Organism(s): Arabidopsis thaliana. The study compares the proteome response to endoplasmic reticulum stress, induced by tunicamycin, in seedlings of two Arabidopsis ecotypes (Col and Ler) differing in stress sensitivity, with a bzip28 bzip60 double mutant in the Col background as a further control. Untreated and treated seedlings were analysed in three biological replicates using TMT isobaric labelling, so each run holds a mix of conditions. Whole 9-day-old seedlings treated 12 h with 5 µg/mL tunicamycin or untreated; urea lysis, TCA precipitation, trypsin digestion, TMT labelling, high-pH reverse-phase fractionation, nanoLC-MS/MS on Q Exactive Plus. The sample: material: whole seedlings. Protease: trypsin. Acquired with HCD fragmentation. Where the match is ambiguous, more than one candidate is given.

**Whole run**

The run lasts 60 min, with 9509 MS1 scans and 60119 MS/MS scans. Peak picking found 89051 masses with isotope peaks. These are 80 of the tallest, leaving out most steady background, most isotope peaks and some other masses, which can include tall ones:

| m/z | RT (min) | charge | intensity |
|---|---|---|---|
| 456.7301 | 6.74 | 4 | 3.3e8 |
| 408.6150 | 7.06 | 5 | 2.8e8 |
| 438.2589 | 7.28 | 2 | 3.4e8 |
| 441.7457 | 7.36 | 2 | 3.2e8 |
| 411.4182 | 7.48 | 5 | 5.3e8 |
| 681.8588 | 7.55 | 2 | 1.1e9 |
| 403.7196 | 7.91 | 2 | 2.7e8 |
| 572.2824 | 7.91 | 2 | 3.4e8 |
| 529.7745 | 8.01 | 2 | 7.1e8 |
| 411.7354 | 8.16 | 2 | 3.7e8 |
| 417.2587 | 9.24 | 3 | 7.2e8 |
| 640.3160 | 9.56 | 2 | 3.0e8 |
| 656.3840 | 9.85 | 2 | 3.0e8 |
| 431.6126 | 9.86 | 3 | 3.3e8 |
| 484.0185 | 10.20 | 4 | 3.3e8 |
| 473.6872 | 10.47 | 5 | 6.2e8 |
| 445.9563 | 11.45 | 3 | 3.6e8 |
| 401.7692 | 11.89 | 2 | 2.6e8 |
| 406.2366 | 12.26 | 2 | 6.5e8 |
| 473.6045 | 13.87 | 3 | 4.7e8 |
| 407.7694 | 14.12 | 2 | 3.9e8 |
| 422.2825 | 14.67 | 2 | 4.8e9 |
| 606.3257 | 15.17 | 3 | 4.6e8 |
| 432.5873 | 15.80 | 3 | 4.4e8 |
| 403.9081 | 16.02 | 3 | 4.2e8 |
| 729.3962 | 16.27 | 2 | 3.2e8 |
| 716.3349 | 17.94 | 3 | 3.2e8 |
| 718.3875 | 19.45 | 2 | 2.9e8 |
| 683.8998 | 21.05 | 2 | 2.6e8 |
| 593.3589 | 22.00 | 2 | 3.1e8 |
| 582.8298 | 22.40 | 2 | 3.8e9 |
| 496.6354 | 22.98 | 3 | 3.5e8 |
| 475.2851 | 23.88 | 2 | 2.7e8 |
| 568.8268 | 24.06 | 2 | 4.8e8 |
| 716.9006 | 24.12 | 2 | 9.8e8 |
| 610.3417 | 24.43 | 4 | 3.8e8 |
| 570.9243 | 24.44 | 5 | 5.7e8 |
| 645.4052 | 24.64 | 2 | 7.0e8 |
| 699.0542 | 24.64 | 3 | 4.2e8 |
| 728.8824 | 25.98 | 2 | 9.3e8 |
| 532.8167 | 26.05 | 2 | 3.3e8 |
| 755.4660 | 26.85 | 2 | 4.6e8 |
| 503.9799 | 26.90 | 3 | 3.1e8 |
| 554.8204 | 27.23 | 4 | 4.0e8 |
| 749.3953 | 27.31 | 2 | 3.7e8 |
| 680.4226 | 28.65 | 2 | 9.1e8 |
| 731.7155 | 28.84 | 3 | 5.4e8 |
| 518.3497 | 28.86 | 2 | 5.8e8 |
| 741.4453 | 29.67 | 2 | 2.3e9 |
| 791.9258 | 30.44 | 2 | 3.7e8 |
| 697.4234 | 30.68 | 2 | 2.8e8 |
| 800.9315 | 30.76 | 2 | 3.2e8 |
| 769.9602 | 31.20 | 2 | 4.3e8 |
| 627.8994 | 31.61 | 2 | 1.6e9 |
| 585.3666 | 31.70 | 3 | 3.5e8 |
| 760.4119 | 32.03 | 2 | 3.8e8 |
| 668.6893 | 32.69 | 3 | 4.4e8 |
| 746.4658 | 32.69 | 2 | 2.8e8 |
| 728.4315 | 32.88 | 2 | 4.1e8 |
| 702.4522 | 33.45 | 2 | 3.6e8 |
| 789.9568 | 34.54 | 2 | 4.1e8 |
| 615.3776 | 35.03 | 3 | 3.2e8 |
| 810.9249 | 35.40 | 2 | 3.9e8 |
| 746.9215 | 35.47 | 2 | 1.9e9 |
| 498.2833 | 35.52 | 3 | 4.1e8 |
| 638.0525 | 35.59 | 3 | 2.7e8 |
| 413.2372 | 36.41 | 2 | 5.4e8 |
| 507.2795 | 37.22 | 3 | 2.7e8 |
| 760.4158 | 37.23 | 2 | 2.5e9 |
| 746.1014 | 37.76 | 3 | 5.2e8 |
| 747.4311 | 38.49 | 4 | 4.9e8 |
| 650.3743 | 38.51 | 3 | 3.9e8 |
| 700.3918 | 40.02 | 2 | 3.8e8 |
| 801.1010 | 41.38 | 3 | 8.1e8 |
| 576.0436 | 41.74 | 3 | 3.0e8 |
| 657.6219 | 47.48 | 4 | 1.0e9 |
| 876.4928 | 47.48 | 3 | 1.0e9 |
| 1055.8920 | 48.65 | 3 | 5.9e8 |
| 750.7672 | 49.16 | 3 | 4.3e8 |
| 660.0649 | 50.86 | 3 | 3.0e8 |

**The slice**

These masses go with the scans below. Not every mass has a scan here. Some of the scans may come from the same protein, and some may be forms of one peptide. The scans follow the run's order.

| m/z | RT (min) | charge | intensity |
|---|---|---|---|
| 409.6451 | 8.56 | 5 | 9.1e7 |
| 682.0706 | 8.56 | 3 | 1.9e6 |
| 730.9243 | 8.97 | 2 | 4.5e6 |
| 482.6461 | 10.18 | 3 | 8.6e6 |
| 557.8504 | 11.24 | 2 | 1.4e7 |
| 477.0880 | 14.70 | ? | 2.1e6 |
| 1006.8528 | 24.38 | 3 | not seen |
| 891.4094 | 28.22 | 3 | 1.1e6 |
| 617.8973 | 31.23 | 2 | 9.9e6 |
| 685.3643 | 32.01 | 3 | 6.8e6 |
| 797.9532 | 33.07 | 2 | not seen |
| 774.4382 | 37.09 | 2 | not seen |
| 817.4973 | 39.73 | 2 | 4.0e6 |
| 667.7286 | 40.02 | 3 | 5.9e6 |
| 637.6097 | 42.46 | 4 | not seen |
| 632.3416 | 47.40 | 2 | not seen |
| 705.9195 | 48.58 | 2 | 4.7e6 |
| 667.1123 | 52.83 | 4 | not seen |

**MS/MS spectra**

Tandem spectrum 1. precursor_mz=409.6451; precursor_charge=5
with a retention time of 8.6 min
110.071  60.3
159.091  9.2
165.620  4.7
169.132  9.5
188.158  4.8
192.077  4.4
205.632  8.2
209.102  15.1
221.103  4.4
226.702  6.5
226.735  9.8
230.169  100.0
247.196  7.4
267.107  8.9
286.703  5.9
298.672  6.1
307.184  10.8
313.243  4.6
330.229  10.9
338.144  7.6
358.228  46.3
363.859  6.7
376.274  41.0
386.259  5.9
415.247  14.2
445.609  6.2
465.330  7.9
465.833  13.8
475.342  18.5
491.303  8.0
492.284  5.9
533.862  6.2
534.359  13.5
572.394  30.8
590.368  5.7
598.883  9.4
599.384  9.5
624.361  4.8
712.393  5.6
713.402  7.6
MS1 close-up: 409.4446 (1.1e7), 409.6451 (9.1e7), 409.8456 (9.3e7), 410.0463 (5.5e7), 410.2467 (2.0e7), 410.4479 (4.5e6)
Peaks accounted for:
H immonium: 110.07
W immonium: 159.09
int. AH: 209.10
whole tag: 230.17
int. HE: 267.11
y3++: 286.70
a1: 330.23
int. AHE: 338.14
b1: 358.23
y1: 376.27
y4++: 465.33
y2: 475.34
y5++: 533.86
y3: 572.39
int. EHK[TMT6plex]: 624.36
b4: 712.39
Possible sequences:
#1 [TMT6plex]-QPWAHEHK[TMT6plex]PVK[TMT6plex]	0.99
Protein: NADP-dependent malic enzyme 2 (NADP-ME2, Q9LYG3)

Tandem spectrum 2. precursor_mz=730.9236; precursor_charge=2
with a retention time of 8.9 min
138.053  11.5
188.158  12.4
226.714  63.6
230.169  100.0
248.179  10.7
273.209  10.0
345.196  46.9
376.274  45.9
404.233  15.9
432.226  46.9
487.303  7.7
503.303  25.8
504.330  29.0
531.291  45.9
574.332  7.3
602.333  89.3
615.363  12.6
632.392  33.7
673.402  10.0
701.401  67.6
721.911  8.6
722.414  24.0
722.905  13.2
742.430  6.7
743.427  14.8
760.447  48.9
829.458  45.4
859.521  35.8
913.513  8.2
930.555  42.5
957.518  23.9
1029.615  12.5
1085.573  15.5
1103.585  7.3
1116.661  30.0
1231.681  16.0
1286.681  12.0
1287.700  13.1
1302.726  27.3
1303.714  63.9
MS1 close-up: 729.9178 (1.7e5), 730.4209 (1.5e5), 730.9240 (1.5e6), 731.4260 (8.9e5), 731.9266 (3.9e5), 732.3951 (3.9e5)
Peaks accounted for:
whole tag: 230.17
b1: 345.20
y1: 376.27
a2: 404.23
b2: 432.23
y2-NH3: 487.30
a3: 503.30
y2: 504.33
b3: 531.29
a4: 574.33
b4: 602.33
y3-NH3: 615.36
y3: 632.39
a5: 673.40
b5: 701.40
prec-H2O++: 721.91
prec-NH3++: 722.41
prec-NH3++ isotope: 722.91
y4-H2O: 742.43
y4-NH3: 743.43
y4: 760.45
b6: 829.46
y5: 859.52
y6: 930.56
b7: 957.52
y7: 1029.62
b8: 1085.57
y8: 1116.66
Possible sequences:
#1 [TMT6plex]-DSVAVQQQK[TMT6plex]	0.99
Protein: Peroxidase 71 (PER71, Q43387)

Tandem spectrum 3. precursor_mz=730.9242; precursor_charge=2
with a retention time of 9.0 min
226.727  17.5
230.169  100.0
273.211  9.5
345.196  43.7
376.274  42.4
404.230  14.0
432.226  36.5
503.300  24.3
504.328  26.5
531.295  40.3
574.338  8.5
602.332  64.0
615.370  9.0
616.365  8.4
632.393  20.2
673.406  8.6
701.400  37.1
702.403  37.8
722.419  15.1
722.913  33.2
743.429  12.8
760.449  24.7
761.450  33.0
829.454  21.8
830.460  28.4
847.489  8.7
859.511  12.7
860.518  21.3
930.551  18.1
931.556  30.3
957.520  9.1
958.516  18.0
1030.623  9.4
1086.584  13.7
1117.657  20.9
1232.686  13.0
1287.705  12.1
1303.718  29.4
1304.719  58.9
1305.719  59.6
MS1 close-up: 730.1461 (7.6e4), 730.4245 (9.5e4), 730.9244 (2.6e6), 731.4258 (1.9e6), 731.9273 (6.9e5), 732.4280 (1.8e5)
Same precursor as scan 2 and at about the same time. Recurring here: scan 2's b6, b7, y1, y2, y3, y4, y5 and y6.
Peaks accounted for:
whole tag: 230.17
b1: 345.20
y1: 376.27
a2: 404.23
b2: 432.23
a3: 503.30
y2: 504.33
b3: 531.30
a4: 574.34
b4: 602.33
y3-NH3: 615.37
y3: 632.39
a5: 673.41
b5: 701.40
y4-NH3: 743.43
y4: 760.45
b6: 829.45
y5: 859.51
y6: 930.55
b7: 957.52
Possible sequences:
#1 [TMT6plex]-DSVAVQQQK[TMT6plex]	0.99
Protein: Peroxidase 71 (PER71, Q43387)

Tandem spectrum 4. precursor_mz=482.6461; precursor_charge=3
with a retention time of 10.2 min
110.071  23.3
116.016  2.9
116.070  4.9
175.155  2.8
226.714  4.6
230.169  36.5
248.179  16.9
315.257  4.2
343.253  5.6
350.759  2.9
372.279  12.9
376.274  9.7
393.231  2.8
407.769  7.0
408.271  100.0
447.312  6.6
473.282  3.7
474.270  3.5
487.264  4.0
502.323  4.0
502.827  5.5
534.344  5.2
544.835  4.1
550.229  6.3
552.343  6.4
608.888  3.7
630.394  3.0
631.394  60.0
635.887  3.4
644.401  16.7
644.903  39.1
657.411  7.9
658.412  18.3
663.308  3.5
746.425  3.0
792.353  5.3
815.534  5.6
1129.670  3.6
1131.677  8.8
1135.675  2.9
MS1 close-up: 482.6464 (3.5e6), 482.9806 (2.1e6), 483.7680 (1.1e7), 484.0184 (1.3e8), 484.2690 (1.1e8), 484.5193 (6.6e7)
Peaks accounted for:
whole tag: 230.17
a1: 315.26
b1: 343.25
b2++: 350.76
y1: 376.27
b3++: 408.27
y2: 447.31
y3: 534.34
y6++: 552.34
y4: 631.39
y5: 746.43
b3: 815.53
Possible sequences:
#1 [TMT6plex]-IK[TMT6plex]DPSAK[TMT6plex]	0.99
Protein: Calreticulin-2 (CRT2, Q38858) (or a close relative)

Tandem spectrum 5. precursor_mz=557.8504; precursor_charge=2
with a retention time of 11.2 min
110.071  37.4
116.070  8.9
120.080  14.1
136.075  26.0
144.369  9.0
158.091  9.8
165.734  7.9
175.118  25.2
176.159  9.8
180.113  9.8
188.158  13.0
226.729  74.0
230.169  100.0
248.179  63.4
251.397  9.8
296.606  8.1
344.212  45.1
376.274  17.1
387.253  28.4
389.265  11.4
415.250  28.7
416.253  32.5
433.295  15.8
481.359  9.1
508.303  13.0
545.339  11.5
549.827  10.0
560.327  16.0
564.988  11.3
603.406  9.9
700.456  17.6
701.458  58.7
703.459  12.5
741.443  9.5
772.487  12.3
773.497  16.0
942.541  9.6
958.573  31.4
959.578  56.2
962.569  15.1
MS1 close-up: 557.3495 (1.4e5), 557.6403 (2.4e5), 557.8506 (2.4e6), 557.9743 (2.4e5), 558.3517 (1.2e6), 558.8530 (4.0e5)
Peaks accounted for:
whole tag: 230.17
b1: 344.21
y1: 376.27
a2: 387.25
b2: 415.25
y2: 433.30
y4: 603.41
y5: 700.46
Possible sequences:
#1 [TMT6plex]-NAPGLGK[TMT6plex]	0.99
Protein: Patellin-1 (PATL1, Q56WK6)

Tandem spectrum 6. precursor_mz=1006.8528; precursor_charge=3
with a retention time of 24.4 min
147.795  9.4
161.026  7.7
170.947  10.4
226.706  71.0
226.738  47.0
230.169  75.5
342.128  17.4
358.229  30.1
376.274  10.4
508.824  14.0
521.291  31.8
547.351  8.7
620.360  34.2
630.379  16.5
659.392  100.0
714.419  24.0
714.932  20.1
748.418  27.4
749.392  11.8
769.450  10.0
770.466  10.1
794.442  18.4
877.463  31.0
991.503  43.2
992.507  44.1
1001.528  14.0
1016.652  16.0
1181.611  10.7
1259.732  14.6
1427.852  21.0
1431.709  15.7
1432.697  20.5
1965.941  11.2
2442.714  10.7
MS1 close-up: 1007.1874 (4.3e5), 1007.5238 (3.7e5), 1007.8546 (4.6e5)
Peaks accounted for:
whole tag: 230.17
int. PDE: 342.13
b1: 358.23
y1: 376.27
y5++: 508.82
b2: 521.29
b3: 620.36
y7++: 630.38
y4: 659.39
y9++: 714.42
y9++ isotope: 714.93
b4: 748.42
int. PAGWK[TMT6plex]: 769.45
y10++: 794.44
b5: 877.46
b6: 991.50
b6 isotope: 992.51
y5: 1016.65
y7: 1259.73
y9: 1427.85
b10: 1431.71
b10 isotope: 1432.70
Possible sequences:
#1 [TMT6plex]-QYVQENPDEVC[Carbamidomethyl]PAGWK[TMT6plex]PGEK[TMT6plex]	0.99
Protein: 2-Cys peroxiredoxin BAS1-like, chloroplastic (At5g06290, Q9C5R8)

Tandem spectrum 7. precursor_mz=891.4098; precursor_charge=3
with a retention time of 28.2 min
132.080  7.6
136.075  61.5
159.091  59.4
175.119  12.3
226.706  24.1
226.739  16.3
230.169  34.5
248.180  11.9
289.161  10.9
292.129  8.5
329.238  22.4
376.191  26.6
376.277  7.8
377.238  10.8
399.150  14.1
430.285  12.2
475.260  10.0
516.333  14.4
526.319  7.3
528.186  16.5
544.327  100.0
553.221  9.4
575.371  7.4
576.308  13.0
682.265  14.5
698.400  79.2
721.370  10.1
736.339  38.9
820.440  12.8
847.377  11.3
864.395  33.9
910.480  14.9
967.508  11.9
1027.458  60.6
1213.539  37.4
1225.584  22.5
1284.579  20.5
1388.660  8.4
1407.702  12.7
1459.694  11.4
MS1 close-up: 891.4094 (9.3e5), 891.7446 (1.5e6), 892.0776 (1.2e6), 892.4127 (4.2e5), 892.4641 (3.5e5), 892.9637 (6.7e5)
Peaks accounted for:
Y immonium: 136.08
W immonium: 159.09
y1: 175.12
whole tag: 230.17
y3: 289.16
int. YQ: 292.13
b1: 329.24
y4: 376.19
int. PN[Deamidated]GE: 399.15
b2: 430.29
y5: 475.26
a3: 516.33
b3-H2O: 526.32
int. PN[Deamidated]GEE: 528.19
b3: 544.33
int. PGPN[Deamidated]GE: 553.22
y6: 576.31
b5: 698.40
y7: 736.34
y8-NH3: 847.38
y8: 864.40
b7: 910.48
b8: 967.51
y9: 1027.46
y10: 1213.54
b10: 1225.58
y11: 1284.58
b11: 1388.66
b12: 1459.69
Possible sequences:
#1 [TMT6plex]-VTNPGPN[Deamidated]GEEYAWYQC[Carbamidomethyl]TVSGGR	0.98
Protein: Imidazole glycerol phosphate synthase hisHF, chloroplastic (HISN4, Q9SZ30)

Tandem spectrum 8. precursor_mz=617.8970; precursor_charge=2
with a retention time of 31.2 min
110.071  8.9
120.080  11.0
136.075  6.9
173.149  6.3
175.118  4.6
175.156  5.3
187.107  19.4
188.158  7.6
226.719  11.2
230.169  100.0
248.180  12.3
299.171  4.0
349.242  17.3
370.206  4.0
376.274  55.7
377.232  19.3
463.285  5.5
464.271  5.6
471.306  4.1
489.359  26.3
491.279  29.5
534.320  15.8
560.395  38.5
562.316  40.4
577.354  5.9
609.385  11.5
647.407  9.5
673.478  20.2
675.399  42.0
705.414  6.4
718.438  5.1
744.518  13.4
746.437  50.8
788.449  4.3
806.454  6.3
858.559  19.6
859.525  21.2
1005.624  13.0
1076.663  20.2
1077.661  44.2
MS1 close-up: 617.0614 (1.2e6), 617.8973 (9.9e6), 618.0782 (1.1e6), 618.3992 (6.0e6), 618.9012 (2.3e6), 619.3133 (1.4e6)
Peaks accounted for:
F immonium: 120.08
whole tag: 230.17
int. NAL: 299.17
a1: 349.24
int. NALA: 370.21
y1: 376.27
a2: 463.29
y2: 489.36
b2: 491.28
a3: 534.32
y3: 560.40
b3: 562.32
prec-NH3++: 609.39
a4: 647.41
y4: 673.48
b4: 675.40
a5: 718.44
y5: 744.52
b5: 746.44
y6: 858.56
b6: 859.53
Possible sequences:
#1 [TMT6plex]-FNALAIK[TMT6plex]	0.90
#2 [TMT6plex]-FNAIAIK[TMT6plex]	0.05
#3 [TMT6plex]-FNAIALK[TMT6plex]	0.05
Protein: Small ribosomal subunit protein uS13c (RPS13, P42732)

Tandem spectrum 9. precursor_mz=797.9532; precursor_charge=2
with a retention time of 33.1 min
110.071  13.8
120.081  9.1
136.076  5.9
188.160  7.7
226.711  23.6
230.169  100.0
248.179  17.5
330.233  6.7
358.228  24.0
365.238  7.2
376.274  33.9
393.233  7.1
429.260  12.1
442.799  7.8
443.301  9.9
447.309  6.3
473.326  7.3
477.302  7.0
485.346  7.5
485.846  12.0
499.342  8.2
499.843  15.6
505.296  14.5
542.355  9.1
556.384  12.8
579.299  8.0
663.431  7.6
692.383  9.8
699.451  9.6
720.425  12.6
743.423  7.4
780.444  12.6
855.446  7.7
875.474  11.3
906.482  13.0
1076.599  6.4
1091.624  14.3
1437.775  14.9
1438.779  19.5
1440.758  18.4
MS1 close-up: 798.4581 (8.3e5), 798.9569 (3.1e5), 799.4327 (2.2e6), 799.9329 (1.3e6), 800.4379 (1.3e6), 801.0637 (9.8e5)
Peaks accounted for:
F immonium: 120.08
whole tag: 230.17
a2: 330.23
b2: 358.23
y1: 376.27
b3: 429.26
b4: 542.36
y4: 720.43
b7: 875.47
y6: 906.48
Possible sequences:
#1 [TMT6plex]-AGALFADAC[Carbamidomethyl]LK[TMT6plex]	0.99
Protein: Malate dehydrogenase 1, mitochondrial (At1g53240, Q9ZP06) (or a close relative)

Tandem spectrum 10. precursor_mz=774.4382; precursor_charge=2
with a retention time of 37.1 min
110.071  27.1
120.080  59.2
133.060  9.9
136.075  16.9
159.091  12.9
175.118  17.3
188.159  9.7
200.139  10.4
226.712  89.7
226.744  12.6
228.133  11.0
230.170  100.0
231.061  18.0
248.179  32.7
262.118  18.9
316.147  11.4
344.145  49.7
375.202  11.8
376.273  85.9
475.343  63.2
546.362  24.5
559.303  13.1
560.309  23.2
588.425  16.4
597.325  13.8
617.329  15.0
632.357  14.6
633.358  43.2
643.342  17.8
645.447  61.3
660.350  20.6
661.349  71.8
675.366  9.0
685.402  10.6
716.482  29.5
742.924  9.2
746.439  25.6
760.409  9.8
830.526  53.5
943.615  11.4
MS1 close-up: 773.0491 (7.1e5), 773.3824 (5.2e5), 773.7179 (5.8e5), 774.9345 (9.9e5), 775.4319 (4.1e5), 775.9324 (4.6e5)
Peaks accounted for:
F immonium: 120.08
whole tag: 230.17
b2: 231.06
a3: 316.15
b3: 344.15
int. LFN: 375.20
y1: 376.27
y2: 475.34
y3: 588.43
y4: 645.45
y5: 716.48
y6: 830.53
y7: 943.62
Possible sequences:
#1 DDLFNINAGIVK[TMT6plex]	0.90
Protein: Malate dehydrogenase 1, mitochondrial (At1g53240, Q9ZP06) (or a close relative)

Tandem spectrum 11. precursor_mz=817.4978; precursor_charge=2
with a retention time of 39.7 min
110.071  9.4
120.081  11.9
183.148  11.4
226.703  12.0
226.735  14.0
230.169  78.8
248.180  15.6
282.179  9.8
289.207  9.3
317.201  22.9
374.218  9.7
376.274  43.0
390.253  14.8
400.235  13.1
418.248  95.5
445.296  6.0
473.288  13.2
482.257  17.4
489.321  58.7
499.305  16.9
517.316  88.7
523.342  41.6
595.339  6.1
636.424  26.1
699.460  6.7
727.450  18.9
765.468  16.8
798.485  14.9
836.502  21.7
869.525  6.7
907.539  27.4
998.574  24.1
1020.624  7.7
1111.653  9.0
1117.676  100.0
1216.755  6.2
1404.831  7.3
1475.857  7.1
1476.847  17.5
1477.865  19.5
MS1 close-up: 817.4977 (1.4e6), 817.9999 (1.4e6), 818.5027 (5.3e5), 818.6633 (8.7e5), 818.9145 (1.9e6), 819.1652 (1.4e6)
Peaks accounted for:
F immonium: 120.08
whole tag: 230.17
int. PIA: 282.18
a1: 289.21
b1: 317.20
y1: 376.27
a2: 390.25
b2-H2O: 400.24
b2: 418.25
int. PIAAE: 482.26
a3: 489.32
b3-H2O: 499.31
b3: 517.32
y2: 523.34
int. PIAAEI: 595.34
y3: 636.42
a5: 699.46
b5: 727.45
y4: 765.47
b6: 798.49
y5: 836.50
b7: 869.53
y6: 907.54
b8: 998.57
y7: 1020.62
b9: 1111.65
y8: 1117.68
y9: 1216.76
Possible sequences:
#1 [TMT6plex]-STVPIAAEIFK[TMT6plex]	0.99
Protein: Malate dehydrogenase 1, mitochondrial (At1g53240, Q9ZP06) (or a close relative)

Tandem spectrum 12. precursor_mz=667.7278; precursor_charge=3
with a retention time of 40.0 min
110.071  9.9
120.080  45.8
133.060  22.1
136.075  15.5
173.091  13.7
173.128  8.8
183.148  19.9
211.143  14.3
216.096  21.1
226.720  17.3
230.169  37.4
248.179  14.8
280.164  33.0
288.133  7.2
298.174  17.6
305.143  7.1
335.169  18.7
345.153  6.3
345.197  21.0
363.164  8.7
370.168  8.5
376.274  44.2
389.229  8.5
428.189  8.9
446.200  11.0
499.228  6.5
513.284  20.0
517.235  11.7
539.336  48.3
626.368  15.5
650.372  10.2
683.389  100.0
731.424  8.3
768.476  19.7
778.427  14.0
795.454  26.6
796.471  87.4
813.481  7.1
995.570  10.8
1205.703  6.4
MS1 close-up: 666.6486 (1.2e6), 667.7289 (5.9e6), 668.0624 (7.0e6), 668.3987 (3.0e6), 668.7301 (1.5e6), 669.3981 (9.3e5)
Peaks accounted for:
Y immonium: 136.08
int. IP-CO: 183.15
int. IP: 211.14
whole tag: 230.17
int. PLS-H2O: 280.16
int. PLS: 298.17
b1: 345.20
y1: 376.27
b3: 513.28
y2: 539.34
b4: 626.37
y3-NH3: 650.37
b5: 683.39
a6: 768.48
y4-NH3: 778.43
y4: 795.45
b6: 796.47
y6: 995.57
y8: 1205.70
Possible sequences:
#1 [TMT6plex]-DPAIGIPLSIQQYK[TMT6plex]	0.99
Protein: Protein VACUOLELESS1 (AXX17_At2g34860, A0A178VQK7)

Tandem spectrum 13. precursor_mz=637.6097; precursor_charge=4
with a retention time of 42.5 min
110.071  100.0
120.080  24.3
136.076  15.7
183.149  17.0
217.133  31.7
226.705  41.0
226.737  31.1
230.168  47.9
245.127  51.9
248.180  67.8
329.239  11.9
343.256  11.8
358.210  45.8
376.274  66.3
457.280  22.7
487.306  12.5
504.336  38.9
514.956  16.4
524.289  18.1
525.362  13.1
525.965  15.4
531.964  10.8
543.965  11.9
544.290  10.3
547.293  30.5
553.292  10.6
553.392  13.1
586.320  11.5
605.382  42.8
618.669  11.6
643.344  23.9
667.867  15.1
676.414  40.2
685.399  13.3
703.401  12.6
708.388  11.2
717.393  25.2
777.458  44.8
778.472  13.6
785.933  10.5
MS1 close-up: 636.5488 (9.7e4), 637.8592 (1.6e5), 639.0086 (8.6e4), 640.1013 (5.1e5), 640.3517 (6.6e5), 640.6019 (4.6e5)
Peaks accounted for: no assignments
Possible sequences: not identified

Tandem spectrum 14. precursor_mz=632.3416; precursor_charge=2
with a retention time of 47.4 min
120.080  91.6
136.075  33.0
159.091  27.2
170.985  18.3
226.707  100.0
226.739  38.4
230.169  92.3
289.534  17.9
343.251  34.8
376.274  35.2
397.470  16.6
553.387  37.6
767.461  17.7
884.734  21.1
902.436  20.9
Peaks accounted for: no assignments
Possible sequences: no confident match

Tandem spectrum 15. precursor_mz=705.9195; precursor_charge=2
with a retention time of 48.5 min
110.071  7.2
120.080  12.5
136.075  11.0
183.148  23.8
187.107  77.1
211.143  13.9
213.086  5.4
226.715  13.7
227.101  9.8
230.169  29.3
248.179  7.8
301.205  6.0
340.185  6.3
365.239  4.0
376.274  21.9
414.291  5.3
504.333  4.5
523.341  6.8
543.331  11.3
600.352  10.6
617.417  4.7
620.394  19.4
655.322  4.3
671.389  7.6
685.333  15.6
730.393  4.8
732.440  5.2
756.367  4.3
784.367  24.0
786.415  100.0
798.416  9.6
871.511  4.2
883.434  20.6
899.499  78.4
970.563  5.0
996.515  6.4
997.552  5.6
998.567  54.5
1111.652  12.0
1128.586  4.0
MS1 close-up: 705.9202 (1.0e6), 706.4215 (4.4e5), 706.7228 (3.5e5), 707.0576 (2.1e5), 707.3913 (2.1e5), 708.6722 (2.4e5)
Peaks accounted for:
int. IP-CO: 183.15
y2: 187.11
int. IP: 211.14
whole tag: 230.17
b1: 301.21
b2: 414.29
b3: 543.33
b4: 600.35
b5: 671.39
b6: 786.42
a7: 871.51
b7: 899.50
a8: 970.56
y10: 997.55
b8: 998.57
b9: 1111.65
Possible sequences:
#1 [TMT6plex]-ALEGADLVIIPA	0.99
Protein: Malate dehydrogenase 1, mitochondrial (At1g53240, Q9ZP06) (or a close relative)

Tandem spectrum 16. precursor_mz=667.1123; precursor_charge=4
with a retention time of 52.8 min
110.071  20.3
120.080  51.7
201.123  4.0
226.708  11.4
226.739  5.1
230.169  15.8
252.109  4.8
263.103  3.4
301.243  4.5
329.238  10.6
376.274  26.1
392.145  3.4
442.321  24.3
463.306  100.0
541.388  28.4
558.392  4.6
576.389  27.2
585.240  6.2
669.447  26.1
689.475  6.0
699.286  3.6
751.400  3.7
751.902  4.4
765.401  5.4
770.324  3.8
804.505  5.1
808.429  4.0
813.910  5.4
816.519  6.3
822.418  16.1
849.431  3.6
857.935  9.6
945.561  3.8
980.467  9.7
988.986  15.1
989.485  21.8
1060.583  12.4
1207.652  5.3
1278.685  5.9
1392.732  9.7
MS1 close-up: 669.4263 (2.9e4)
Peaks accounted for:
H immonium: 110.07
F immonium: 120.08
int. LS: 201.12
whole tag: 230.17
int. NH: 252.11
int. DF: 263.10
a1: 301.24
b1: 329.24
y1: 376.27
int. FED: 392.15
b2: 442.32
y2: 463.31
b3: 541.39
y3: 576.39
b4: 669.45
y4: 689.48
b11++: 765.40
y5: 804.51
b12-NH3++: 813.91
b5: 816.52
b12++: 822.42
b13-NH3++: 849.43
b13++: 857.94
b6: 945.56
b15-NH3++: 980.47
b15++: 988.99
b15++ isotope: 989.49
b7: 1060.58
b8: 1207.65
b9: 1278.69
b10: 1392.73
Possible sequences:
#1 [TMT6plex]-VLVQFEDFANHNAFDLLSK[TMT6plex]	0.99
Protein: NADP-dependent malic enzyme 2 (NADP-ME2, Q9LYG3)

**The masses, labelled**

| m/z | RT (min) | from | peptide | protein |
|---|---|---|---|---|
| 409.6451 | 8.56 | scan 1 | [TMT6plex]-QPWAHEHK[TMT6plex]PVK[TMT6plex] | NADP-ME2 |
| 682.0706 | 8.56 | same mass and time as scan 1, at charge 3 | [TMT6plex]-QPWAHEHK[TMT6plex]PVK[TMT6plex] | NADP-ME2 |
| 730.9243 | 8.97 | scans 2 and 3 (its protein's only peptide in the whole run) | [TMT6plex]-DSVAVQQQK[TMT6plex] | PER71 (rests on one peptide) |
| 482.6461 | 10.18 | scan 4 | [TMT6plex]-IK[TMT6plex]DPSAK[TMT6plex] | CRT2 (or a close relative) |
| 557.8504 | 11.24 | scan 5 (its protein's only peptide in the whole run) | [TMT6plex]-NAPGLGK[TMT6plex] | PATL1 (rests on one peptide) |
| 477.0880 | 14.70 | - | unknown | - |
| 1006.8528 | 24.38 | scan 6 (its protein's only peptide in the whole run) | [TMT6plex]-QYVQENPDEVC[Carbamidomethyl]PAGWK[TMT6plex]PGEK[TMT6plex] | At5g06290 (rests on one peptide) |
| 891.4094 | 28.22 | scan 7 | [TMT6plex]-VTNPGPN[Deamidated]GEEYAWYQC[Carbamidomethyl]TVSGGR | HISN4 |
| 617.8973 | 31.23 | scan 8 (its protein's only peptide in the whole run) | [TMT6plex]-FNALAIK[TMT6plex] | RPS13 (rests on one peptide) |
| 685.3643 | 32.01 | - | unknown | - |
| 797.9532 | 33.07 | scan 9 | [TMT6plex]-AGALFADAC[Carbamidomethyl]LK[TMT6plex] | At1g53240 (or a close relative) |
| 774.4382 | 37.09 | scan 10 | DDLFNINAGIVK[TMT6plex] | At1g53240 (or a close relative) |
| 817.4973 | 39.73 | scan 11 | [TMT6plex]-STVPIAAEIFK[TMT6plex] | At1g53240 (or a close relative) |
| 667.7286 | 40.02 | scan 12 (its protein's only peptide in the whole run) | [TMT6plex]-DPAIGIPLSIQQYK[TMT6plex] | Protein VACUOLELESS1 (A0A178VQK7) (rests on one peptide) |
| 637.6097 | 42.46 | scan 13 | unknown | - |
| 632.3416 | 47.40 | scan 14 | unknown | - |
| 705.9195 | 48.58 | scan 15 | [TMT6plex]-ALEGADLVIIPA | At1g53240 (or a close relative) |
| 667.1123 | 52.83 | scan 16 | [TMT6plex]-VLVQFEDFANHNAFDLLSK[TMT6plex] | NADP-ME2 |

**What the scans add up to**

- Scans 1 and 16: 2 peptides of NADP-dependent malic enzyme 2 (NADP-ME2, Q9LYG3). These scans cover residues 274-292 and 388-398 of its 588 residues.
- Scans 9, 10, 11 and 15: 4 peptides of Malate dehydrogenase 1, mitochondrial (At1g53240, Q9ZP06). These scans cover residues 94-105, 116-127, 151-161 and 259-269 of its 341 residues. Each could also come from a close relative.